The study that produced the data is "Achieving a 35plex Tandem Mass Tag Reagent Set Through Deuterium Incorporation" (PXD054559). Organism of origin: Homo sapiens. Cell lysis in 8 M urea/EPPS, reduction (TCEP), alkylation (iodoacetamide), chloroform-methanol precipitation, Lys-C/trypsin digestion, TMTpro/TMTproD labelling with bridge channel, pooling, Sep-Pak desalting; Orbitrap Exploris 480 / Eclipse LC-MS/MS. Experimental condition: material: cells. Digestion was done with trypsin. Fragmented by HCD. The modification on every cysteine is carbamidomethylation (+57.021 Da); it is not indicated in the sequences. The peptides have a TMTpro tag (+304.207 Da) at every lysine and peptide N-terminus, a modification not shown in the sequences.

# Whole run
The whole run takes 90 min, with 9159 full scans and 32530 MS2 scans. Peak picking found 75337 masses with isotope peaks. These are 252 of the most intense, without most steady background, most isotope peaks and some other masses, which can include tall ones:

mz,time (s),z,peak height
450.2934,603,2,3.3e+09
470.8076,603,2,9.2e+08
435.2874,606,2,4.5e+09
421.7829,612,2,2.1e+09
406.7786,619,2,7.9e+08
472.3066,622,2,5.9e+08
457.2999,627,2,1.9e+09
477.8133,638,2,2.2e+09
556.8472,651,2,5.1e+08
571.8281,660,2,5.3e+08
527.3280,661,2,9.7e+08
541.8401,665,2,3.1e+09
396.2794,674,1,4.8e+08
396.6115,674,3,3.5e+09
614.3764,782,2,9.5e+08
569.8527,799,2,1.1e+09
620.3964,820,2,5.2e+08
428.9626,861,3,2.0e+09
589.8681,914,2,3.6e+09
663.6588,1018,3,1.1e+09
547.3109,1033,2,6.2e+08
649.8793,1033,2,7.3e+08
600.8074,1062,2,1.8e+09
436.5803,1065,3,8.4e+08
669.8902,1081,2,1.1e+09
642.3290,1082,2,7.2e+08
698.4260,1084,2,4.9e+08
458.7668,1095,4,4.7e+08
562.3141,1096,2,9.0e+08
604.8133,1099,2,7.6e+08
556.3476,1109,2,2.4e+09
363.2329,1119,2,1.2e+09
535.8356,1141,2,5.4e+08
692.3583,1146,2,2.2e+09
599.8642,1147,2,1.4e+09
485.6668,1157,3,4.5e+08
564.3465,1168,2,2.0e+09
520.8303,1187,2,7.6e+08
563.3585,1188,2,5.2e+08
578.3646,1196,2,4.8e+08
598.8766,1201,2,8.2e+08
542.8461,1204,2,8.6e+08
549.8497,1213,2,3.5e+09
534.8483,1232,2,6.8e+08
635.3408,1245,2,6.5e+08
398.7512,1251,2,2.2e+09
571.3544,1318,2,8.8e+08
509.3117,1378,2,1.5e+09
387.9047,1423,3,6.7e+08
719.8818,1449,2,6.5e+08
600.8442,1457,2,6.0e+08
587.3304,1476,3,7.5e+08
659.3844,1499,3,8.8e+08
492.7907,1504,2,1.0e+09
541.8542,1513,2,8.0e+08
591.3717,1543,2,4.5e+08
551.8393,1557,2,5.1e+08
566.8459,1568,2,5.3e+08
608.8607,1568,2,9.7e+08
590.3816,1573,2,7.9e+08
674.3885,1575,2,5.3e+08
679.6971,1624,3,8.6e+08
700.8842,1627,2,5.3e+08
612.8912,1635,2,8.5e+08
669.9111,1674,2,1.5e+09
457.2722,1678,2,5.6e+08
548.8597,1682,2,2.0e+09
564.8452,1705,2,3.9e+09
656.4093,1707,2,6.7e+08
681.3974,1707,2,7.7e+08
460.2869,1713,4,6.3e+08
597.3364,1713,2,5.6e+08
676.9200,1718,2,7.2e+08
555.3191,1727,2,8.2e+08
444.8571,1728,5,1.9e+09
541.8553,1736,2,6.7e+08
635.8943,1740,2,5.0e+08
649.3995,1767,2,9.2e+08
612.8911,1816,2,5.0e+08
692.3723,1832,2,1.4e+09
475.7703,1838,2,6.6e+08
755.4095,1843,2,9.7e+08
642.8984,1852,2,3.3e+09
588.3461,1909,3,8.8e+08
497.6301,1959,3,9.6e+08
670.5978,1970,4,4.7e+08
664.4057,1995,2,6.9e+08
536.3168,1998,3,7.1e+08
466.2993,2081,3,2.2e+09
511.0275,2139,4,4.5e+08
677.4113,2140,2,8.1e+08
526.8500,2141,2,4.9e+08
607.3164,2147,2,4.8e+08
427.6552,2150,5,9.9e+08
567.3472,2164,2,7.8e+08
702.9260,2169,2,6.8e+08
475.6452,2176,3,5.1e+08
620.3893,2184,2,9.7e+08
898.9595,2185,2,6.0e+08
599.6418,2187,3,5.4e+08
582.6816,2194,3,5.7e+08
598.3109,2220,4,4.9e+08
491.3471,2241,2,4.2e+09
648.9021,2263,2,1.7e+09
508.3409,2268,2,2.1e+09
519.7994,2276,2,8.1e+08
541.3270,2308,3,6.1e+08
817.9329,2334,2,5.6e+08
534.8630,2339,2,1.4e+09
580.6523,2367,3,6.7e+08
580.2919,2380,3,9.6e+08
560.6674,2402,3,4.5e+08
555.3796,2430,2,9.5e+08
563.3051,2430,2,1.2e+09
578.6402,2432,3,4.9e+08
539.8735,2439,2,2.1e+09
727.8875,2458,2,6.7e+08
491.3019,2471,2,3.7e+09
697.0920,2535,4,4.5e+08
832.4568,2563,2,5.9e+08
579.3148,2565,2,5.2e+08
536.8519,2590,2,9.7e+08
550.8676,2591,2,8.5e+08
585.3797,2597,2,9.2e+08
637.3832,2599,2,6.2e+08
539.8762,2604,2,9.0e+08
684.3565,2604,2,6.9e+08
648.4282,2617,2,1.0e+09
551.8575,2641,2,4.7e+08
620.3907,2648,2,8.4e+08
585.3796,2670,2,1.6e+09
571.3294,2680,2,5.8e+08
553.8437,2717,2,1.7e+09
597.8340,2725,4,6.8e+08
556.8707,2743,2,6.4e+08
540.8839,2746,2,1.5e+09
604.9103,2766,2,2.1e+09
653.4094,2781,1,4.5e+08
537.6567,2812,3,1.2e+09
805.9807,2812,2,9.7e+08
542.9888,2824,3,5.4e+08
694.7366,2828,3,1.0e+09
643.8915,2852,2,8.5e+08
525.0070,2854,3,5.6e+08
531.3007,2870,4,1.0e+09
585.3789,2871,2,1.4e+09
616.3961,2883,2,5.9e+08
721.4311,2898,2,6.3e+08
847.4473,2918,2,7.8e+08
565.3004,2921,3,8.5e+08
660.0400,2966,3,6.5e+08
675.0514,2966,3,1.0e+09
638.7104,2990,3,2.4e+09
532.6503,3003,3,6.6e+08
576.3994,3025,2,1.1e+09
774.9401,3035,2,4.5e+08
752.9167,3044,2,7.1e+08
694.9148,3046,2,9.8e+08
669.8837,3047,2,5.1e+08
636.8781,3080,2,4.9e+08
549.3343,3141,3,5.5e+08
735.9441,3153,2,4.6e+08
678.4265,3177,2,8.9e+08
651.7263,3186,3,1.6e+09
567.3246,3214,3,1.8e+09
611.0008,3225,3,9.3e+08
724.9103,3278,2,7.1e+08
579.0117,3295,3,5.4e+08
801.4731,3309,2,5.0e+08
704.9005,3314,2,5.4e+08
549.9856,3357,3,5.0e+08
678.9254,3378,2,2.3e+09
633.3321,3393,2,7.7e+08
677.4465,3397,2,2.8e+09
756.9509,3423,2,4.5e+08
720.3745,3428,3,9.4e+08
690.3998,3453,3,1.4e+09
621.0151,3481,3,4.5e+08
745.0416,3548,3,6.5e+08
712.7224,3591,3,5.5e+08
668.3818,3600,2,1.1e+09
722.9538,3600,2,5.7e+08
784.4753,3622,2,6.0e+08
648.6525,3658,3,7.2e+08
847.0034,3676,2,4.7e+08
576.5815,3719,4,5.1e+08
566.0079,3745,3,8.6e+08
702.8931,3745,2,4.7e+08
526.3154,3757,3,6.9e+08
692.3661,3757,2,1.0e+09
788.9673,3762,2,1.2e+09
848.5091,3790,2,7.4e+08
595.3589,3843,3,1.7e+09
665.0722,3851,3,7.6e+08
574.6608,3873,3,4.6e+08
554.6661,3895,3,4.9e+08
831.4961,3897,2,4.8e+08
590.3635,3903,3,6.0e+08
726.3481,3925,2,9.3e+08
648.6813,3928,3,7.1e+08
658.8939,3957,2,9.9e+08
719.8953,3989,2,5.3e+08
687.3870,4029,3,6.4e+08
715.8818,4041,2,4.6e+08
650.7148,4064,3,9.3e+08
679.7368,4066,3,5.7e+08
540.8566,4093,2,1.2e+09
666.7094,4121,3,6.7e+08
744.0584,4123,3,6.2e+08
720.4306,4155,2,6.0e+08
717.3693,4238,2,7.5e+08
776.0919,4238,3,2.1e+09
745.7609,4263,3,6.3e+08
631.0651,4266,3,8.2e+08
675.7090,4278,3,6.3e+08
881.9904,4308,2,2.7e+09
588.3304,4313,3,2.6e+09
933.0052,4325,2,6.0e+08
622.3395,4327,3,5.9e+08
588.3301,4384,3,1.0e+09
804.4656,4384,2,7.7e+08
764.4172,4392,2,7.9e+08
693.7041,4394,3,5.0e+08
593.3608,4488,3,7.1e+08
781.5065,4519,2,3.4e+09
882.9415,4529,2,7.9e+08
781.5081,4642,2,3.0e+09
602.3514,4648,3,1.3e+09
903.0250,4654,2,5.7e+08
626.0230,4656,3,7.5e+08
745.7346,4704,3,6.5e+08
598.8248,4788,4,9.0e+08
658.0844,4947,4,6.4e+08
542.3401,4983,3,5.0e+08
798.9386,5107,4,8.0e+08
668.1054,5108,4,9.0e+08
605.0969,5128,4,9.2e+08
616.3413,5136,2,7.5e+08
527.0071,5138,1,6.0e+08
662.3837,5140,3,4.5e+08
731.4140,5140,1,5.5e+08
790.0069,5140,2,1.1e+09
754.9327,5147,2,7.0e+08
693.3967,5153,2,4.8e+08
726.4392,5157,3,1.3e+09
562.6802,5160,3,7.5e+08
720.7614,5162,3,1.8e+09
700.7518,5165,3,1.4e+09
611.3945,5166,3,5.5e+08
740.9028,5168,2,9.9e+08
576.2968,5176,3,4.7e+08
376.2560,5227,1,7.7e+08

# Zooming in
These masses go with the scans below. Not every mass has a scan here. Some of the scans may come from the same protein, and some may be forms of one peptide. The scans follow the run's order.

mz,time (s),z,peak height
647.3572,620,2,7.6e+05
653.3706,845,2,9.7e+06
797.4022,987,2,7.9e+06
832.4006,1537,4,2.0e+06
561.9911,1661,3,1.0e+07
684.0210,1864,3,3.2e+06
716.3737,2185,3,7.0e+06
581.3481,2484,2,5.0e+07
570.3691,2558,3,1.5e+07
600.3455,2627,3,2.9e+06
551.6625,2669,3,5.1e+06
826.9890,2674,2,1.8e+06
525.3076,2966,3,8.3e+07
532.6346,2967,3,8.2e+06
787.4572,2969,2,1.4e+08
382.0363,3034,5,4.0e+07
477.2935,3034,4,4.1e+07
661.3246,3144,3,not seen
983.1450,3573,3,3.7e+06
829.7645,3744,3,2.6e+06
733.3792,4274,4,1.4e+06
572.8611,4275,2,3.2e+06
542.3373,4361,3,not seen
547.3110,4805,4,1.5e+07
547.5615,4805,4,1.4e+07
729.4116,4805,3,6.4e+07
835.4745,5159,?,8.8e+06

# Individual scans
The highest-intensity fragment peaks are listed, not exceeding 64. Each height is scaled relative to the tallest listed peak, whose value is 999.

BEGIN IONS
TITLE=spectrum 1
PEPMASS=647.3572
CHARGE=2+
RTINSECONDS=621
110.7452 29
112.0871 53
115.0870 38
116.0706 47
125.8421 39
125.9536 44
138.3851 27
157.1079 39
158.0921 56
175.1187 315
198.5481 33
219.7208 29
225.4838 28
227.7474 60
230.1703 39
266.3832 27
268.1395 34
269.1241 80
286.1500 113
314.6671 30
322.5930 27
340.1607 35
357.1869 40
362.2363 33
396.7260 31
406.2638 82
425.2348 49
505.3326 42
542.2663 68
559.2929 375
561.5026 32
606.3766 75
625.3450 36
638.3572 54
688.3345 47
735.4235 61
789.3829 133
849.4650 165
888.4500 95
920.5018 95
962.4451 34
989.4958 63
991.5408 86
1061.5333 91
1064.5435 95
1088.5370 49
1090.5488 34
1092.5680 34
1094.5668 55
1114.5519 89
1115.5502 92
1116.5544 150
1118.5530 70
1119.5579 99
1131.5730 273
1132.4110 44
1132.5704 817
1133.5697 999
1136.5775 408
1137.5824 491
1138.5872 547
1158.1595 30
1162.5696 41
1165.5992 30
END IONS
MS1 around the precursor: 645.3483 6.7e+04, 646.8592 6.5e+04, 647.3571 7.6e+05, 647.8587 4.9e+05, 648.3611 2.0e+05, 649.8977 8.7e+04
Assignment: TVTEGGAAQR (prob. 0.99)
From: Neurabin-1 (PPP1R9A, Q9ULJ8)
Peak labels: 175.12 = y1; 559.29 = y6; 688.33 = y7; 789.38 = y8; 888.45 = y9; 406.26 = b1; 505.33 = b2; 606.38 = b3; 735.42 = b4; 849.47 = b6; 920.50 = b7; 991.54 = b8; 157.11 = y1-H2O; 158.09 = y1-NH3; 286.15 = y2-NH3; 357.19 = y3-NH3; 542.27 = y6-NH3; 638.36 = precursor-H2O^2; 112.09 = imm. R-NH3

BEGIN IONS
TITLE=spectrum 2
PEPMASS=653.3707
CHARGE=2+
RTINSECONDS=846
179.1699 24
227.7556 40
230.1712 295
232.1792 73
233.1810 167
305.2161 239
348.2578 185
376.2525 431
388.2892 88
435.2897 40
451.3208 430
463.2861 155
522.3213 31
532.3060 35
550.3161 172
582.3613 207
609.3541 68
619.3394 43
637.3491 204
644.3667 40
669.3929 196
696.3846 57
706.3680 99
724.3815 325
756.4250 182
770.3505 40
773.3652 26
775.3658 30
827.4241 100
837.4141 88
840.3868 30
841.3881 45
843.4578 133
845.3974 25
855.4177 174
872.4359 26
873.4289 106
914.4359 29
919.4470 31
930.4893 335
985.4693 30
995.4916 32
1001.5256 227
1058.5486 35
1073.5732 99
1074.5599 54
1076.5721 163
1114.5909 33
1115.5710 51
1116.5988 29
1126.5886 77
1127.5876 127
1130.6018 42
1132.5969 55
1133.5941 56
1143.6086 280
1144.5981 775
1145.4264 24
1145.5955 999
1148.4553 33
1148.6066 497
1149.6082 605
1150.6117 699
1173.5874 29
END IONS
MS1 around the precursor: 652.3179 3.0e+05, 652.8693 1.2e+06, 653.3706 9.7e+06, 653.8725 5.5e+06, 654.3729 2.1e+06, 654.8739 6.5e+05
Assignment: ASSSSMK (prob. 0.99)
From: Sorting nexin-9 (SNX9, Q9Y5X1)
Peak labels: 451.32 = y1; 582.36 = y2; 669.39 = y3; 756.43 = y4; 843.46 = y5; 930.49 = y6; 376.25 = b1; 463.29 = b2; 550.32 = b3; 637.35 = b4; 724.38 = b5; 855.42 = b6; 532.31 = b3-H2O; 619.34 = b4-H2O; 706.37 = b5-H2O; 837.41 = b6-H2O; 348.26 = a1; 435.29 = a2; 522.32 = a3; 609.35 = a4; 696.38 = a5; 827.42 = a6; 644.37 = precursor-H2O^2; 305.22 = intact tag

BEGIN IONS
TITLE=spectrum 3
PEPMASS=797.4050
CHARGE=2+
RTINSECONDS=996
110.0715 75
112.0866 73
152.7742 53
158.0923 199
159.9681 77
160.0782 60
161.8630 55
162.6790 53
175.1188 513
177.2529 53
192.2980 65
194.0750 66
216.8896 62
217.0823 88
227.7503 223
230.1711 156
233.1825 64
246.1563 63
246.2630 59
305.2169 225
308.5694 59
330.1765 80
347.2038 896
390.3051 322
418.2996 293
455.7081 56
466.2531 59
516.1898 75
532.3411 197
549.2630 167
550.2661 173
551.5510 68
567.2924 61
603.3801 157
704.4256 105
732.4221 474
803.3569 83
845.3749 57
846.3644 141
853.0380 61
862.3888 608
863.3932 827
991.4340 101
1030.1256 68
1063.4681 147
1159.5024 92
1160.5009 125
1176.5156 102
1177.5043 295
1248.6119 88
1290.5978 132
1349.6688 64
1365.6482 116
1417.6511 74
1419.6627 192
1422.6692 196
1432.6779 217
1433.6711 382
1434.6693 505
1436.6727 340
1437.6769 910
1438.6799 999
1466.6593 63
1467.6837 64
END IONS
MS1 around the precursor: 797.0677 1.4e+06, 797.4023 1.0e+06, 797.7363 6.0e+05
Assignment: INAEPSESDTAR (prob. 0.99)
From: Cytosolic carboxypeptidase 1 (AGTPBP1, Q9UPW5)
Peak labels: 175.12 = y1; 246.16 = y2; 347.20 = y3; 549.26 = y5; 862.39 = y8; 991.43 = y9; 1176.52 = y11; 418.30 = b1; 532.34 = b2; 603.38 = b3; 732.42 = b4; 158.09 = y1-NH3; 330.18 = y3-NH3; 390.31 = a1; 704.43 = a4; 112.09 = imm. R-NH3; 305.22 = intact tag

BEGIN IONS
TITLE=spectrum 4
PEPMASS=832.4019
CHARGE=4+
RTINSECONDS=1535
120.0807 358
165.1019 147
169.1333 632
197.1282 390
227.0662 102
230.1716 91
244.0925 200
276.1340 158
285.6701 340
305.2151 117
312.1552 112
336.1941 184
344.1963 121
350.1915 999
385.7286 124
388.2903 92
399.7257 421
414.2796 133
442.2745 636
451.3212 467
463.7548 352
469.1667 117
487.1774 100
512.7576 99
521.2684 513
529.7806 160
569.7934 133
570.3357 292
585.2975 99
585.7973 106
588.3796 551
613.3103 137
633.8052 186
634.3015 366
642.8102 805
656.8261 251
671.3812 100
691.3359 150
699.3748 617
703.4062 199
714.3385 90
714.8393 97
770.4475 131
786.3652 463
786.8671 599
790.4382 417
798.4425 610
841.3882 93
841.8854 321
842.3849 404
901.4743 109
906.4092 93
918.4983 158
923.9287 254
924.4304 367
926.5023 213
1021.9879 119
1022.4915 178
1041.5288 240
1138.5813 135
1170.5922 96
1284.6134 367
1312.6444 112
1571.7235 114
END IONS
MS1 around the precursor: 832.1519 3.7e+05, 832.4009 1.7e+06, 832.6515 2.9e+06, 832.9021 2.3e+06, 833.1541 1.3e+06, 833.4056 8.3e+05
Assignment: HQEVQDQDPVFQGSDSSGYQSDHK (prob. 0.99)
From: DNA-directed RNA polymerase I subunit RPA43 (POLR1F, Q3B726)
Peak labels: 451.32 = y1; 588.38 = y2; 703.41 = y3; 790.44 = y4; 918.50 = y5; 1138.58 = y7; 569.79 = y7^2; 613.31 = y8^2; 1312.64 = y9; 656.83 = y9^2; 714.34 = y10^2; 1571.72 = y12; 786.37 = y12^2; 923.93 = y14^2; 1021.99 = y16^2; 442.27 = b1; 570.34 = b2; 285.67 = b2^2; 699.37 = b3; 350.19 = b3^2; 798.44 = b4; 399.73 = b4^2; 926.50 = b5; 463.75 = b5^2; 1041.53 = b6; 521.27 = b6^2; 585.30 = b7^2; 1284.61 = b8; 642.81 = b8^2; 691.34 = b9^2; 901.47 = y5-NH3; 841.39 = y13-H2O^2; 841.89 = y13-NH3^2; 512.76 = b6-NH3^2; 633.81 = b8-H2O^2; 634.30 = b8-NH3^2; 414.28 = a1; 671.38 = a3; 770.45 = a4; 169.13 = int(PV-CO); 197.13 = int(PV); 244.09 = int(QD); 276.13 = int(FQ); 312.16 = int(DPV); 344.20 = int(PVF); 487.18 = int(QDQD); 120.08 = imm. F; 305.22 = intact tag; 585.80 = b7^2+i; 714.84 = y10^2+i; 786.87 = y12^2+i; 842.38 = y13-NH3^2+i; 924.43 = y14^2+i; 1022.49 = y16^2+i

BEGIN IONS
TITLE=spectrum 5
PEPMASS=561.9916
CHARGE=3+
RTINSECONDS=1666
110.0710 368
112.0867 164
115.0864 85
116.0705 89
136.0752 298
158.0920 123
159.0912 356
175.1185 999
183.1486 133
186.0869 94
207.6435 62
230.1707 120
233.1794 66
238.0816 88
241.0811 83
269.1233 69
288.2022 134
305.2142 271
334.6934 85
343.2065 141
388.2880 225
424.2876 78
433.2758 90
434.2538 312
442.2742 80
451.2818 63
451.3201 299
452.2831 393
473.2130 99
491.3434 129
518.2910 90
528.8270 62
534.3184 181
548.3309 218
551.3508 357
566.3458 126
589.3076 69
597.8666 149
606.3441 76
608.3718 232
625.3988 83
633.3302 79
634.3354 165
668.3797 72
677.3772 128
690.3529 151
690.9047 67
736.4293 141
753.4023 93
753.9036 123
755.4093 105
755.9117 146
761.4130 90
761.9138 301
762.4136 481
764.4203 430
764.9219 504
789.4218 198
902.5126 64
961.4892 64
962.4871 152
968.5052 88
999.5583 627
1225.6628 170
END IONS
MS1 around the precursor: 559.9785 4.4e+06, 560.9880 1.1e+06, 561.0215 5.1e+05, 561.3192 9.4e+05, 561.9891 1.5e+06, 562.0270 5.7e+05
Assignment: HSRPIVTVWER (prob. 0.99)
From: Regulation of nuclear pre-mRNA domain-containing protein 1A (RPRD1A, Q96P16)
Peak labels: 175.12 = y1; 589.31 = y4; 690.35 = y5; 789.42 = y6; 902.51 = y7; 999.56 = y8; 442.27 = b1; 343.21 = b3^2; 548.33 = b7^2; 597.87 = b8^2; 690.90 = b9^2; 158.09 = y1-NH3; 473.21 = y3-NH3; 1225.66 = y10-NH3; 668.38 = b3-NH3; 334.69 = b3-NH3^2; 110.07 = imm. H; 112.09 = imm. R-NH3; 159.09 = imm. W; 305.21 = intact tag

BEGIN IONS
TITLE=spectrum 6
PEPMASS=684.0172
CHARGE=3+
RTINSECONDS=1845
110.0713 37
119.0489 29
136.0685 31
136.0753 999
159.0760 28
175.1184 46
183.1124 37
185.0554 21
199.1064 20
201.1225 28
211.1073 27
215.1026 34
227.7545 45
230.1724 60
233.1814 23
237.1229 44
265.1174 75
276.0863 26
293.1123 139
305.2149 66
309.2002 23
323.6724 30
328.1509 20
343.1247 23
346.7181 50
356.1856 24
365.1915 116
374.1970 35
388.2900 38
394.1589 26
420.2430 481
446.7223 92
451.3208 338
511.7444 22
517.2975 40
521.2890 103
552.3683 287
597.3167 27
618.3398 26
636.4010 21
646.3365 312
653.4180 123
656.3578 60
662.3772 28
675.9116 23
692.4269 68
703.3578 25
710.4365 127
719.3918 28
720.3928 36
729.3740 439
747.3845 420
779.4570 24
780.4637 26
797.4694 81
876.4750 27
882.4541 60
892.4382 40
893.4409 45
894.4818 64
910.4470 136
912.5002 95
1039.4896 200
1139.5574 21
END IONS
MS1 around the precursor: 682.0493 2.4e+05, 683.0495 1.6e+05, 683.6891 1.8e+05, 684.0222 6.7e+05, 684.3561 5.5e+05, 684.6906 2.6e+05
Assignment: DPETYEVDSGTTK (prob. 0.99)
From: DNA-directed RNA polymerase I subunit RPA43 (POLR1F, Q3B726)
Peak labels: 451.32 = y1; 552.37 = y2; 653.42 = y3; 710.44 = y4; 797.47 = y5; 912.50 = y6; 420.24 = b1; 517.30 = b2; 646.34 = b3; 747.38 = b4; 910.45 = b5; 1039.49 = b6; 692.43 = y4-H2O; 346.72 = y4-H2O^2; 779.46 = y5-H2O; 894.48 = y6-H2O; 729.37 = b4-H2O; 892.44 = b5-H2O; 618.34 = a3; 719.39 = a4; 882.45 = a5; 159.08 = int(GT); 215.10 = int(VD); 237.12 = int(TY-CO); 265.12 = int(TY); 293.11 = int(YE); 328.15 = int(PET); 394.16 = int(ETY); 136.08 = imm. Y; 305.21 = intact tag; 893.44 = b5-H2O+i

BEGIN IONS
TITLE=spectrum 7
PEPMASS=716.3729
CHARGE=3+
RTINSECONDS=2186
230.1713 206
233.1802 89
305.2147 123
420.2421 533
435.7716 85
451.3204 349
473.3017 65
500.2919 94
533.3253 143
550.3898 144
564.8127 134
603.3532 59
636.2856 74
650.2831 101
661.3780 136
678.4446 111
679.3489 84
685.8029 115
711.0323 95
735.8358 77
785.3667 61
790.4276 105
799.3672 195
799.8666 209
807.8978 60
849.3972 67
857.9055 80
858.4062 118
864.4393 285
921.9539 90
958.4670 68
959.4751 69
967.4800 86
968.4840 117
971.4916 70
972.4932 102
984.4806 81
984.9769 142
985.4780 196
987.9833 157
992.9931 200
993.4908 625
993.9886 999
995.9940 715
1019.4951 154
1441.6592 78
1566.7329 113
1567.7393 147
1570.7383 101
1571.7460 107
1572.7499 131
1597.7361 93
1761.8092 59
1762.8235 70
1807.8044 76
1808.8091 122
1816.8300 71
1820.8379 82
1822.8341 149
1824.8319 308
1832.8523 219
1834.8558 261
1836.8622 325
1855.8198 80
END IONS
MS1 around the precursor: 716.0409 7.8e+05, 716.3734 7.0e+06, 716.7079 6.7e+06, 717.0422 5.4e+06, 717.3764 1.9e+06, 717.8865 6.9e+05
Assignment: DIQENDEEAVQVK with a sodium ion in place of a proton (+21.982 Da) (unlocalised) (prob. 0.90)
From: 26S proteasome non-ATPase regulatory subunit 11 (PSMD11, O00231)
Peak labels: 451.32 = y1; 550.39 = y2; 678.44 = y3; 500.29 = y6^2; 564.81 = y7^2; 679.35 = y9^2; 807.90 = y11^2; 864.44 = y12^2; 420.24 = b1; 533.33 = b2; 661.38 = b3; 790.43 = b4; 1019.50 = b6; 1597.74 = b11; 305.21 = intact tag

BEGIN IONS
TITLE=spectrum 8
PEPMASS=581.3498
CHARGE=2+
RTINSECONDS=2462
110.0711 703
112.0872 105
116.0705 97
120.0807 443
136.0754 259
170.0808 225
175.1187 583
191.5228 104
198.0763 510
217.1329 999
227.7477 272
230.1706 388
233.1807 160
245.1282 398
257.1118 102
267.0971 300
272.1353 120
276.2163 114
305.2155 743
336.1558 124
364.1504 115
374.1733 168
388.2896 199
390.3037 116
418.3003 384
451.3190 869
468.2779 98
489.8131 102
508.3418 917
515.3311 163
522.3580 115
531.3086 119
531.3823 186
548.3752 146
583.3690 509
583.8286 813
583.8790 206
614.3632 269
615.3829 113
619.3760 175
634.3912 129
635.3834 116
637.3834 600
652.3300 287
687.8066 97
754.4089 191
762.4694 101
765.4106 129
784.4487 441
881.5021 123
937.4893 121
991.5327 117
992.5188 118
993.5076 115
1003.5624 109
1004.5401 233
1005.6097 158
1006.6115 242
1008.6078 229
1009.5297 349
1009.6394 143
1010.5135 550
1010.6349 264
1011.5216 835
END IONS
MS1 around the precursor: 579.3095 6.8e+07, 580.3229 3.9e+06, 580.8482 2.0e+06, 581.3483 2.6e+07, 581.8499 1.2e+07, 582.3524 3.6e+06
Assignment: no peptide assigned

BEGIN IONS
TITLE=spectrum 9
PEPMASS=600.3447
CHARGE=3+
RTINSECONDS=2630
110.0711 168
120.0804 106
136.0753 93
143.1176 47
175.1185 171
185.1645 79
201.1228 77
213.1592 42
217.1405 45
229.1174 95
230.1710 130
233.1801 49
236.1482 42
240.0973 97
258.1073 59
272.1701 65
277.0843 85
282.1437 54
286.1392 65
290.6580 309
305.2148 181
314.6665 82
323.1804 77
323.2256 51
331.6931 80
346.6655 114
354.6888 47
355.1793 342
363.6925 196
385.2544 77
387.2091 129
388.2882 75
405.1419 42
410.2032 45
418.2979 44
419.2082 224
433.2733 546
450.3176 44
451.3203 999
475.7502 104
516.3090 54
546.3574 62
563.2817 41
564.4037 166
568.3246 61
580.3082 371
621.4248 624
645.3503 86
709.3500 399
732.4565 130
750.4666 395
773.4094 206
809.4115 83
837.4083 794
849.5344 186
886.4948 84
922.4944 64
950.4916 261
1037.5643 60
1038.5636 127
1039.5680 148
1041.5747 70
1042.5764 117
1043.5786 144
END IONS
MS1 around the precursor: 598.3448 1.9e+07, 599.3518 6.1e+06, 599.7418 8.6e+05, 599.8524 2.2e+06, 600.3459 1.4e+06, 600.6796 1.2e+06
Assignment: QM(ox)EQIVEGIK (prob. 0.99)
From: Coiled-coil domain-containing protein 93 (CCDC93, Q567U6)
Peak labels: 451.32 = y1; 564.40 = y2; 621.42 = y3; 750.47 = y4; 849.53 = y5; 433.27 = b1; 580.31 = b2; 709.35 = b3; 837.41 = b4; 950.49 = b5; 732.46 = y4-H2O; 516.31 = b2-CH4SO; 563.28 = b2-NH3; 645.35 = b3-CH4SO; 773.41 = b4-CH4SO; 886.49 = b5-CH4SO; 809.41 = a4; 922.49 = a5; 185.16 = int(IV-CO); 201.12 = int(VE-CO); 213.16 = int(IV); 229.12 = int(VE); 240.10 = int(EQ-H2O); 258.11 = int(EQ); 277.08 = int(M(ox)E); 286.14 = int(VEG); 405.14 = int(M(ox)EQ); 305.21 = intact tag

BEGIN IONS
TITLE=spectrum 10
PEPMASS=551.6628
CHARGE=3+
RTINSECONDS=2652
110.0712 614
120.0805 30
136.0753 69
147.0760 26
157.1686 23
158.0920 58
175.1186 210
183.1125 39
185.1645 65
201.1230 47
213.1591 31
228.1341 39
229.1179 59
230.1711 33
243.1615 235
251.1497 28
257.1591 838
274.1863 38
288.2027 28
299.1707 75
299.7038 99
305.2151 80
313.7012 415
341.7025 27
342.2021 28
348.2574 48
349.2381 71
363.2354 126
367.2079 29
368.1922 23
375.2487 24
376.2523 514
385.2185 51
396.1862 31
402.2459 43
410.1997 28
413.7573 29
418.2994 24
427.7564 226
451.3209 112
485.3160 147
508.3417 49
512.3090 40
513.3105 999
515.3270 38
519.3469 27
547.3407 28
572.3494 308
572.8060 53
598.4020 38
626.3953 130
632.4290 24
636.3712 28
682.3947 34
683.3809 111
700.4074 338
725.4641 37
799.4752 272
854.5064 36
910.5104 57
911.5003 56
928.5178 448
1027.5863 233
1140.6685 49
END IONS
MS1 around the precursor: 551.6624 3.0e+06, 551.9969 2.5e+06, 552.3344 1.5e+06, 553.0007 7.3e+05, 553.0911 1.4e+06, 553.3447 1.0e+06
Assignment: AHLVEVQGLQVR (prob. 0.99)
From: Neurabin-1 (PPP1R9A, Q9ULJ8)
Peak labels: 175.12 = y1; 274.19 = y2; 402.25 = y3; 515.33 = y4; 572.35 = y5; 700.41 = y6; 799.48 = y7; 928.52 = y8; 1027.59 = y9; 1140.67 = y10; 376.25 = b1; 513.31 = b2; 257.16 = b2^2; 626.40 = b3; 313.70 = b3^2; 725.46 = b4; 363.24 = b4^2; 854.51 = b5; 427.76 = b5^2; 158.09 = y1-NH3; 385.22 = y3-NH3; 683.38 = y6-NH3; 910.51 = y8-H2O; 911.50 = y8-NH3; 348.26 = a1; 485.32 = a2; 598.40 = a3; 185.16 = int(LV-CO); 201.12 = int(VE-CO); 213.16 = int(LV); 228.13 = int(VQ); 229.12 = int(VE); 251.15 = int(HL); 299.17 = int(QGL); 342.20 = int(LVE); 110.07 = imm. H; 305.22 = intact tag

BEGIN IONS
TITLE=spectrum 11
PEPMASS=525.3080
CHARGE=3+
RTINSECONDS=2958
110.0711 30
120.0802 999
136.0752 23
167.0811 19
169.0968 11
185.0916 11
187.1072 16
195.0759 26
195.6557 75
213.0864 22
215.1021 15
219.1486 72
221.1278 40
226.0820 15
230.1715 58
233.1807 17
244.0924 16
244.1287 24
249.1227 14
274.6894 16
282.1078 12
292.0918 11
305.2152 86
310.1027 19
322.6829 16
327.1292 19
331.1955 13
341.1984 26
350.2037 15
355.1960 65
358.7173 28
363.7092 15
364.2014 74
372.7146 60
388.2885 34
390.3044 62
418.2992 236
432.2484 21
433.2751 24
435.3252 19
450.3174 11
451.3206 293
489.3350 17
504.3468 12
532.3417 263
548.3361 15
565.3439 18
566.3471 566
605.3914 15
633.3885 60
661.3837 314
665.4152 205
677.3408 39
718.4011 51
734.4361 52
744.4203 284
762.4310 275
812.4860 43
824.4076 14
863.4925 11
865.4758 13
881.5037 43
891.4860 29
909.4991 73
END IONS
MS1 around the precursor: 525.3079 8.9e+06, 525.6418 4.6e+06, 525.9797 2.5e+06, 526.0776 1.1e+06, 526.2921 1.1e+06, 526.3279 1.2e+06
Assignment: INETFVDK (prob. 0.99)
From: Peptidyl-prolyl cis-trans isomerase-like 4 (PPIL4, Q8WUA2)
Peak labels: 451.32 = y1; 566.35 = y2; 665.42 = y3; 812.49 = y4; 418.30 = b1; 532.34 = b2; 661.38 = b3; 762.43 = b4; 909.50 = b5; 548.34 = y2-H2O; 744.42 = b4-H2O; 891.49 = b5-H2O; 390.30 = a1; 504.35 = a2; 633.39 = a3; 734.44 = a4; 881.50 = a5; 187.11 = int(VD-CO); 215.10 = int(VD); 221.13 = int(TF-CO); 226.08 = int(NE-H2O); 244.09 = int(NE); 249.12 = int(TF); 120.08 = imm. F; 305.22 = intact tag

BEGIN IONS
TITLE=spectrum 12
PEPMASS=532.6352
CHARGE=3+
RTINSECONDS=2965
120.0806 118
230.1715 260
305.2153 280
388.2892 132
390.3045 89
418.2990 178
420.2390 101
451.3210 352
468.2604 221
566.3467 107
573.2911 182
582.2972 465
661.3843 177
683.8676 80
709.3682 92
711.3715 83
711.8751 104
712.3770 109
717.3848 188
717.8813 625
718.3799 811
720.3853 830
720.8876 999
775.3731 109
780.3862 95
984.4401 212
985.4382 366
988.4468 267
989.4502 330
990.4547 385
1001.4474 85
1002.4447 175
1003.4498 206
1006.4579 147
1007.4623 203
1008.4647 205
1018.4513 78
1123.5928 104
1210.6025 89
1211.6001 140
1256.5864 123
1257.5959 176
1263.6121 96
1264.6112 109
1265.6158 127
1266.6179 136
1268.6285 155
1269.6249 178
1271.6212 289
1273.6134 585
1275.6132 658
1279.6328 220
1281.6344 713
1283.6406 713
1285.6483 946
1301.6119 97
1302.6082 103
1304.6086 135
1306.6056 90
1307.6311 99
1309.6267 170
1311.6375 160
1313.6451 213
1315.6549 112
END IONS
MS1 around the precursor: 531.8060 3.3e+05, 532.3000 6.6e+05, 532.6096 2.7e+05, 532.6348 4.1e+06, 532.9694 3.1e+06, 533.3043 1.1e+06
Assignment: none found

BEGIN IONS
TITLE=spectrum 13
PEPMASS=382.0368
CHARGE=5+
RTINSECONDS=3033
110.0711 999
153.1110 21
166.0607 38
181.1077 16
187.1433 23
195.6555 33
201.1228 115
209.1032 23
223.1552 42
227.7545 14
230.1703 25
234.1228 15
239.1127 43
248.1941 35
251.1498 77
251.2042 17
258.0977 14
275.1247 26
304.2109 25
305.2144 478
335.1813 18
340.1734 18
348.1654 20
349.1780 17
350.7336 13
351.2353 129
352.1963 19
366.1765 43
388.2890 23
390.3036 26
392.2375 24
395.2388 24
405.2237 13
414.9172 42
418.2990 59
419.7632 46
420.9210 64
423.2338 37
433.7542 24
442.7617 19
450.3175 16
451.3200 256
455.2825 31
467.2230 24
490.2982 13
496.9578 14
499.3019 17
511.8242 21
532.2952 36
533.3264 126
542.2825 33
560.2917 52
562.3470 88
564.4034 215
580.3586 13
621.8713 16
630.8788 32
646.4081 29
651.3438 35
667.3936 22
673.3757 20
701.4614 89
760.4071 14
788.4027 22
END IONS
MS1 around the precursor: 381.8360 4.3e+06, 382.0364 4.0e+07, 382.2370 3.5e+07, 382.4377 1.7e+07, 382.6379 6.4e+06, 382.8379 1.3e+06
Assignment: LDIHTLAHHLK (prob. 0.99)
From: GTPase-activating protein and VPS9 domain-containing protein 1 (GAPVD1, Q14C86)
Peak labels: 451.32 = y1; 564.40 = y2; 701.46 = y3; 351.24 = y3^2; 419.76 = y4^2; 455.28 = y5^2; 511.82 = y6^2; 562.35 = y7^2; 630.88 = y8^2; 420.92 = y8^3; 496.96 = y10^3; 418.30 = b1; 533.33 = b2; 646.41 = b3; 392.24 = b4^2; 442.76 = b5^2; 499.30 = b6^2; 621.87 = y8-H2O^2; 433.75 = b5-H2O^2; 490.30 = b6-H2O^2; 390.30 = a1; 181.11 = int(AH-CO); 209.10 = int(AH); 223.16 = int(IH-CO); 239.11 = int(HT); 251.15 = int(IH); 275.12 = int(HH); 352.20 = int(IHT); 366.18 = int(DIH); 423.23 = int(HTLA); 467.22 = int(DIHT); 110.07 = imm. H; 305.21 = intact tag

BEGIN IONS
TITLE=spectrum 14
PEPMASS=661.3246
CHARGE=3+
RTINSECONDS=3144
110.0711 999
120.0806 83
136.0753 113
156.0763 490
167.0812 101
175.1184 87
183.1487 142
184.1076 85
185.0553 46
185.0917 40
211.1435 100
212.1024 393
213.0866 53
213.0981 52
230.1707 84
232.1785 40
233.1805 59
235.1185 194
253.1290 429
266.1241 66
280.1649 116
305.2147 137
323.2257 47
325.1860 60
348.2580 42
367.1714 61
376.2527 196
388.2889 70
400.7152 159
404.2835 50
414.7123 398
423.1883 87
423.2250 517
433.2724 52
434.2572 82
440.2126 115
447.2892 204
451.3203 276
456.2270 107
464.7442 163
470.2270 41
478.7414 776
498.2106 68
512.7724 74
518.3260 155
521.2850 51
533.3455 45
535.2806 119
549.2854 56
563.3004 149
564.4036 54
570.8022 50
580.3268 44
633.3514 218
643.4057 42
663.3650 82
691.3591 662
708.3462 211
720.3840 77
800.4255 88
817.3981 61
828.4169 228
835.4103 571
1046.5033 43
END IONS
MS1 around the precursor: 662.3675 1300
Assignment: AAADSDPNLDPLMNPH (prob. 0.99)
From: Zinc finger protein-like 1 (ZFPL1, O95159)
Peak labels: 156.08 = y1; 253.13 = y2; 367.17 = y3; 498.21 = y4; 708.35 = y6; 376.25 = b1; 447.29 = b2; 518.33 = b3; 633.35 = b4; 720.38 = b5; 835.41 = b6; 1046.50 = b8; 235.12 = y2-H2O; 817.40 = b6-H2O; 348.26 = a1; 325.19 = int(PNL); 440.21 = int(DPNL); 456.23 = int(PLMN); 110.07 = imm. H; 305.21 = intact tag

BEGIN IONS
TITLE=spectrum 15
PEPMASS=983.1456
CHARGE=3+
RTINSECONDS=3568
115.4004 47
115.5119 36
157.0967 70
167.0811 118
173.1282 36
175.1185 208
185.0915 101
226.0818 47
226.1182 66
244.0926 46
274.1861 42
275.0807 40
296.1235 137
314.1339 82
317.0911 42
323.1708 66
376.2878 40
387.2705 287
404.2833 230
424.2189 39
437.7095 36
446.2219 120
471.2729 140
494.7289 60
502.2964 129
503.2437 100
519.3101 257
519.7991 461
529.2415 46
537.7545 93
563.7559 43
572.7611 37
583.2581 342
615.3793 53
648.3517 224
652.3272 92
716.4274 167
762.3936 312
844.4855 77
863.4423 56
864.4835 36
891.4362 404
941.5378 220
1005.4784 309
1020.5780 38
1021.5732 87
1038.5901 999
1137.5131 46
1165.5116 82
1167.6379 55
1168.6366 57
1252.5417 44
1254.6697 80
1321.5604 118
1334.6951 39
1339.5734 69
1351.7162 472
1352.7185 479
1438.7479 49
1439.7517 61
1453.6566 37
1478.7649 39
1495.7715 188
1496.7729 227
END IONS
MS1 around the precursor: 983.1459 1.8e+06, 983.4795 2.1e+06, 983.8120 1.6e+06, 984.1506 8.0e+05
Assignment: VDENENCSSLGSPSEPPQTLDLVR (prob. 0.99)
From: Regulation of nuclear pre-mRNA domain-containing protein 1A (RPRD1A, Q96P16)
Peak labels: 175.12 = y1; 274.19 = y2; 387.27 = y3; 502.30 = y4; 615.38 = y5; 716.43 = y6; 844.49 = y7; 941.54 = y8; 471.27 = y8^2; 1038.59 = y9; 519.80 = y9^2; 1167.64 = y10; 1254.67 = y11; 1351.72 = y12; 1438.75 = y13; 1495.77 = y14; 404.28 = b1; 519.31 = b2; 648.35 = b3; 762.39 = b4; 891.44 = b5; 1005.48 = b6; 1165.51 = b7; 1252.54 = b8; 1339.57 = b9; 1020.58 = y9-H2O; 1021.57 = y9-NH3; 1334.70 = y12-NH3; 1321.56 = b9-H2O; 376.29 = a1; 863.44 = a5; 1137.51 = a7; 157.10 = int(SP-CO); 167.08 = int(SP-H2O); 185.09 = int(SP); 226.08 = int(EN-H2O); 226.12 = int(PQ); 244.09 = int(EN); 275.08 = int(NC); 296.12 = int(PSE-H2O); 314.13 = int(PSE); 323.17 = int(PPQ); 424.22 = int(PPQT); 652.33 = int(PPQTLD); 1168.64 = y10+i; 1352.72 = y12+i; 1439.75 = y13+i; 1496.77 = y14+i

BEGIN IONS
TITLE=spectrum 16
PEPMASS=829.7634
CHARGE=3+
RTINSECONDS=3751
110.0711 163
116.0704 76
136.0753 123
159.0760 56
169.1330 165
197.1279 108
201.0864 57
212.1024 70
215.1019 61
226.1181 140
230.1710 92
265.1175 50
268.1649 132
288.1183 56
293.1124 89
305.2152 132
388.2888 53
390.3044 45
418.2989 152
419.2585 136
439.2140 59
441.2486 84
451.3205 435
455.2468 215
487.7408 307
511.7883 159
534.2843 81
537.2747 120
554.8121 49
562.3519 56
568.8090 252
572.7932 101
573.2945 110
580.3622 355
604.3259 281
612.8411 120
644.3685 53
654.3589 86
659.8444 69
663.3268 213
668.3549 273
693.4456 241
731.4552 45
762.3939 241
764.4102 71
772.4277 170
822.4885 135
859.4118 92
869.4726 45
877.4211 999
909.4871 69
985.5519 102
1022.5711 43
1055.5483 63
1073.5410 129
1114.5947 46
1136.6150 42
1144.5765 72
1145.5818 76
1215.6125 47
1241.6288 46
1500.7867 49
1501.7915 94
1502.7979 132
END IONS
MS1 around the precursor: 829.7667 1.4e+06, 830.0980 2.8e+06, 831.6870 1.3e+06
Assignment: NDEVDPVAASAEYELEK (prob. 0.99)
From: Neurabin-1 (PPP1R9A, Q9ULJ8)
Peak labels: 451.32 = y1; 580.36 = y2; 693.45 = y3; 822.49 = y4; 985.55 = y5; 1114.59 = y6; 419.26 = b1; 534.28 = b2; 663.33 = b3; 762.39 = b4; 877.42 = b5; 1073.54 = b7; 1144.58 = b8; 1215.61 = b9; 562.35 = y2-H2O; 859.41 = b5-H2O; 159.08 = int(AS); 169.13 = int(PV-CO); 197.13 = int(PV); 201.09 = int(AE); 215.10 = int(VD); 265.12 = int(EY-CO); 268.16 = int(PVA); 288.12 = int(SAE); 293.11 = int(EY); 136.08 = imm. Y; 305.22 = intact tag; 1145.58 = b8+i

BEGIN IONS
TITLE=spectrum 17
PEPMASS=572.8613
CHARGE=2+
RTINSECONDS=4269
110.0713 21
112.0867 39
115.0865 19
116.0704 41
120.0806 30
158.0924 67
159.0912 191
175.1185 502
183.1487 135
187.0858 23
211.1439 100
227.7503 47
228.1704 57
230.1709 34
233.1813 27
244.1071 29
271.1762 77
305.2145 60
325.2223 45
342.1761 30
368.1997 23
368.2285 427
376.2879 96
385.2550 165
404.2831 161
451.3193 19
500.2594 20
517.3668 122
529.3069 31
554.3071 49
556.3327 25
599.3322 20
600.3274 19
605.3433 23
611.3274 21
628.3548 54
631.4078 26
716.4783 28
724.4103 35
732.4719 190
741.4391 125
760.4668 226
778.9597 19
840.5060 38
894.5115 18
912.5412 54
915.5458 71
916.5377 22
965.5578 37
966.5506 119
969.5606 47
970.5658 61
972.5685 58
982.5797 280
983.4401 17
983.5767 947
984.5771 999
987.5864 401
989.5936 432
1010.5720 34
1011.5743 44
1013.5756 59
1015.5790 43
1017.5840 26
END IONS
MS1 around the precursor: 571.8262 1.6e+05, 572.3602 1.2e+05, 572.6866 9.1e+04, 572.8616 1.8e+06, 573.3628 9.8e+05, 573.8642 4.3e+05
Assignment: VLGWPLR (prob. 0.85) / other (prob. 0.15)
From: Isoform 2 of [F-actin]-monooxygenase MICAL2 (MICAL2, O94851-2) (or a close relative)
Peak labels: 175.12 = y1; 385.26 = y3; 628.35 = y5; 741.44 = y6; 404.28 = b1; 517.37 = b2; 760.47 = b4; 158.09 = y1-NH3; 271.18 = y2-NH3; 368.23 = y3-NH3; 554.31 = y4-NH3; 611.33 = y5-NH3; 724.41 = y6-NH3; 376.29 = a1; 732.47 = a4; 112.09 = imm. R-NH3; 159.09 = imm. W; 305.21 = intact tag

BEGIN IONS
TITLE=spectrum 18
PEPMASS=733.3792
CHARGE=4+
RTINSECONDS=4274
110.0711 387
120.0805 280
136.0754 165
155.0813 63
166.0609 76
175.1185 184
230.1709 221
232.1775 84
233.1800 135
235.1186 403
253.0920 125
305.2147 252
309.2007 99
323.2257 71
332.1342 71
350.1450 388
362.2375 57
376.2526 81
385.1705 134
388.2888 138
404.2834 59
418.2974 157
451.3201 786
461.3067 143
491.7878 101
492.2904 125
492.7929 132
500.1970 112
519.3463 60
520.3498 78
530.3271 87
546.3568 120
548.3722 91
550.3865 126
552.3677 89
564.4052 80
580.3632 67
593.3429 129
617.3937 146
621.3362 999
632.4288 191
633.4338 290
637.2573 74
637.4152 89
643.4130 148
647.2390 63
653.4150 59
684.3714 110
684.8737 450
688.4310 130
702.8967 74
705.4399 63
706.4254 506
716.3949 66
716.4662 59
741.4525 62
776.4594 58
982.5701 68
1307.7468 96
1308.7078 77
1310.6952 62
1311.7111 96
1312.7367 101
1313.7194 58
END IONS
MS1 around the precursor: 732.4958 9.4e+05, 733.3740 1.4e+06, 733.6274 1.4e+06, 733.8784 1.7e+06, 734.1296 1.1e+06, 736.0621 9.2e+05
Assignment: IQAASEAGEGPFSETYTFSTTK (prob. 0.90)
From: Fibronectin type III domain-containing protein 3B (FNDC3B, Q53EP0)
Peak labels: 451.32 = y1; 552.37 = y2; 653.42 = y3; 418.30 = b1; 546.36 = b2; 617.39 = b3; 688.43 = b4; 120.08 = imm. F; 136.08 = imm. Y; 305.21 = intact tag

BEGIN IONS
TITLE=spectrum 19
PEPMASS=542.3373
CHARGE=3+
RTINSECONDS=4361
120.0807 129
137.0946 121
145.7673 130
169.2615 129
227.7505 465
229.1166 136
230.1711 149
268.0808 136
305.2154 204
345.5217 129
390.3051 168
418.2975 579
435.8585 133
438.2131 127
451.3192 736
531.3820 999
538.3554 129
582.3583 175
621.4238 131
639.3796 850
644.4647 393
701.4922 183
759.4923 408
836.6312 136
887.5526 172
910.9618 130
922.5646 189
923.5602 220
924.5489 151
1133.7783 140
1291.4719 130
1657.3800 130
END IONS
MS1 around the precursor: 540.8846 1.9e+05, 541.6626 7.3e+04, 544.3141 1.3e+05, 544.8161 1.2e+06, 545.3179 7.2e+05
Assignment: LLLDQVGMK (prob. 0.99)
From: Natural cytotoxicity triggering receptor 3 ligand 1 (NCR3LG1, Q68D85)
Peak labels: 451.32 = y1; 582.36 = y2; 639.38 = y3; 418.30 = b1; 531.38 = b2; 644.46 = b3; 759.49 = b4; 887.55 = b5; 390.31 = a1; 229.12 = int(LD); 305.22 = intact tag

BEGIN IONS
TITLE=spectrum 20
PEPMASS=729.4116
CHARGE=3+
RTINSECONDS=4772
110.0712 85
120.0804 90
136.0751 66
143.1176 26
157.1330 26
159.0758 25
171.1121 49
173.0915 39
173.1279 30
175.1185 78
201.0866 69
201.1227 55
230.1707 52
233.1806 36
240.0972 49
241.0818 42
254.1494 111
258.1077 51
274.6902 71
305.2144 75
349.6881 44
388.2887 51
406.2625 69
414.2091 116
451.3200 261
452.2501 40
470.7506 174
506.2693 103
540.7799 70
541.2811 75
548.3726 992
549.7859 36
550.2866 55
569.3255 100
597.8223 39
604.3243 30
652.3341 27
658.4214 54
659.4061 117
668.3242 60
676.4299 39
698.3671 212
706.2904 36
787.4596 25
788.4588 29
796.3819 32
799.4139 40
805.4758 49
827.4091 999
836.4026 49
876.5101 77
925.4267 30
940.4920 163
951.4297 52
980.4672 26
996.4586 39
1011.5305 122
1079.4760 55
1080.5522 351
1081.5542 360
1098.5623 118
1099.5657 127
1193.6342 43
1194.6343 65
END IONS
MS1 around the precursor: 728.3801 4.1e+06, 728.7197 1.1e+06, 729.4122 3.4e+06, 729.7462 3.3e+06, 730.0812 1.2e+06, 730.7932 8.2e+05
Assignment: TYEEIASLVAEQPK (prob. 0.99)
From: Sorting nexin-9 (SNX9, Q9Y5X1)
Peak labels: 451.32 = y1; 548.37 = y2; 274.69 = y2^2; 676.43 = y3; 805.48 = y4; 876.51 = y5; 406.26 = b1; 569.33 = b2; 698.37 = b3; 827.41 = b4; 940.49 = b5; 1011.53 = b6; 1098.56 = b7; 658.42 = y3-H2O; 659.41 = y3-NH3; 787.46 = y4-H2O; 1080.55 = b7-H2O; 1193.63 = b8-H2O; 799.41 = a4; 143.12 = int(VA-CO); 159.08 = int(AS); 171.11 = int(VA); 173.09 = int(AE-CO); 173.13 = int(SL-CO); 201.09 = int(AE); 201.12 = int(SL); 240.10 = int(EQ-H2O); 258.11 = int(EQ); 136.08 = imm. Y; 305.21 = intact tag; 1081.55 = b7-H2O+i; 1099.57 = b7+i

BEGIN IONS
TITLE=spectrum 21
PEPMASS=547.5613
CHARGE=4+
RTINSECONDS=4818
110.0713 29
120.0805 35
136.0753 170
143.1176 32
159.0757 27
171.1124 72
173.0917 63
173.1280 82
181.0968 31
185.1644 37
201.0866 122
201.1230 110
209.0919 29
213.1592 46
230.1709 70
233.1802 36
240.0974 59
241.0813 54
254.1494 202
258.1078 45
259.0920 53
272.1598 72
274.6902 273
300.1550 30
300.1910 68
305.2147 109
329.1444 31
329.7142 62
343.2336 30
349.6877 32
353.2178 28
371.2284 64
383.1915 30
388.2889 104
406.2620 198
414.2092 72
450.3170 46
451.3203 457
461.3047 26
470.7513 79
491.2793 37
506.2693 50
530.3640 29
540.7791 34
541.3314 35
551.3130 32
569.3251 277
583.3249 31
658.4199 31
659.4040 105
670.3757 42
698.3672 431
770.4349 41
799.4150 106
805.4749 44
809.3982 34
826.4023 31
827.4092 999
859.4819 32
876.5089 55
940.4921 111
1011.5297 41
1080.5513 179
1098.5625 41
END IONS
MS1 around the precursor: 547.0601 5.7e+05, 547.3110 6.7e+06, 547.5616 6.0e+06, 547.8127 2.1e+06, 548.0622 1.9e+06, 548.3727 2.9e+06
Assignment: TYEEIASLVAEQPK at M+1 (prob. 0.99)
From: Sorting nexin-9 (SNX9, Q9Y5X1)
Peak labels: 451.32 = y1; 274.69 = y2^2; 805.47 = y4; 876.51 = y5; 406.26 = b1; 569.33 = b2; 698.37 = b3; 827.41 = b4; 940.49 = b5; 1011.53 = b6; 1098.56 = b7; 530.36 = y2-H2O; 658.42 = y3-H2O; 659.40 = y3-NH3; 859.48 = y5-NH3; 551.31 = b2-H2O; 809.40 = b4-H2O; 1080.55 = b7-H2O; 541.33 = a2; 670.38 = a3; 799.42 = a4; 143.12 = int(VA-CO); 159.08 = int(AS); 171.11 = int(VA); 173.09 = int(AE-CO); 173.13 = int(SL-CO); 185.16 = int(LV-CO); 201.09 = int(AE); 201.12 = int(SL); 213.16 = int(LV); 240.10 = int(EQ-H2O); 241.08 = int(EE-H2O); 254.15 = int(IAS-H2O); 258.11 = int(EQ); 259.09 = int(EE); 272.16 = int(IAS); 300.16 = int(VAE); 300.19 = int(SLV); 329.14 = int(AEQ); 371.23 = int(ASLV); 136.08 = imm. Y; 305.21 = intact tag

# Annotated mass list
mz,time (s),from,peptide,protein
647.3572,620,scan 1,TVTEGGAAQR,PPP1R9A
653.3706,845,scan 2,ASSSSMK,SNX9
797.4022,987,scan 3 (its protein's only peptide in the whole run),INAEPSESDTAR,AGTPBP1 (rests on one peptide)
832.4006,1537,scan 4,HQEVQDQDPVFQGSDSSGYQSDHK,POLR1F
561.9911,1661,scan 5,HSRPIVTVWER,RPRD1A
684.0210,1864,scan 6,DPETYEVDSGTTK,POLR1F
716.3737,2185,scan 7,DIQENDEEAVQVK with a sodium ion in place of a proton (+21.982 Da) (unlocalised),PSMD11
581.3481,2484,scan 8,unknown,-
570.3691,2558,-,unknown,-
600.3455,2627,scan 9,QM(ox)EQIVEGIK,CCDC93
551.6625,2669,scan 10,AHLVEVQGLQVR,PPP1R9A
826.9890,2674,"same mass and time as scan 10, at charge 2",AHLVEVQGLQVR,PPP1R9A
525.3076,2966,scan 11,INETFVDK,PPIL4
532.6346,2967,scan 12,unknown,-
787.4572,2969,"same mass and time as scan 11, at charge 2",INETFVDK,PPIL4
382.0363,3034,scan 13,LDIHTLAHHLK,GAPVD1
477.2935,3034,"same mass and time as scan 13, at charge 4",LDIHTLAHHLK,GAPVD1
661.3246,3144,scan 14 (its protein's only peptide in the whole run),AAADSDPNLDPLMNPH,ZFPL1 (rests on one peptide)
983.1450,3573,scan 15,VDENENCSSLGSPSEPPQTLDLVR,RPRD1A
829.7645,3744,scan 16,NDEVDPVAASAEYELEK,PPP1R9A
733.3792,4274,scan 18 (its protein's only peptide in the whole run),IQAASEAGEGPFSETYTFSTTK,FNDC3B (rests on one peptide)
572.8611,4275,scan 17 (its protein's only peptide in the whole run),VLGWPLR,MICAL2 (or a close relative) (rests on one peptide)
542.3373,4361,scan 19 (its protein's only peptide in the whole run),LLLDQVGMK,NCR3LG1 (rests on one peptide)
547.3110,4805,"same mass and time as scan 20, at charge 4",TYEEIASLVAEQPK,SNX9
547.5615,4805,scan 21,TYEEIASLVAEQPK at M+1,SNX9
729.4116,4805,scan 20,TYEEIASLVAEQPK,SNX9
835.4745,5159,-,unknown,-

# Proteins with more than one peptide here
- Scans 1, 10 and 16: 3 peptides of Neurabin-1 (PPP1R9A, Q9ULJ8). These scans cover residues 479-495, 538-547 and 798-809 of its 1098 residues.
- Scans 2, 20 and 21: 2 peptides of Sorting nexin-9 (SNX9, Q9Y5X1). These scans cover residues 196-202 and 470-483 of its 595 residues.
- Scans 4 and 6: 2 peptides of DNA-directed RNA polymerase I subunit RPA43 (POLR1F, Q3B726). These scans cover residues 234-246 and 284-307 of its 338 residues.
- Scans 5 and 15: 2 peptides of Regulation of nuclear pre-mRNA domain-containing protein 1A (RPRD1A, Q96P16). These scans cover residues 36-46 and 145-168 of its 312 residues.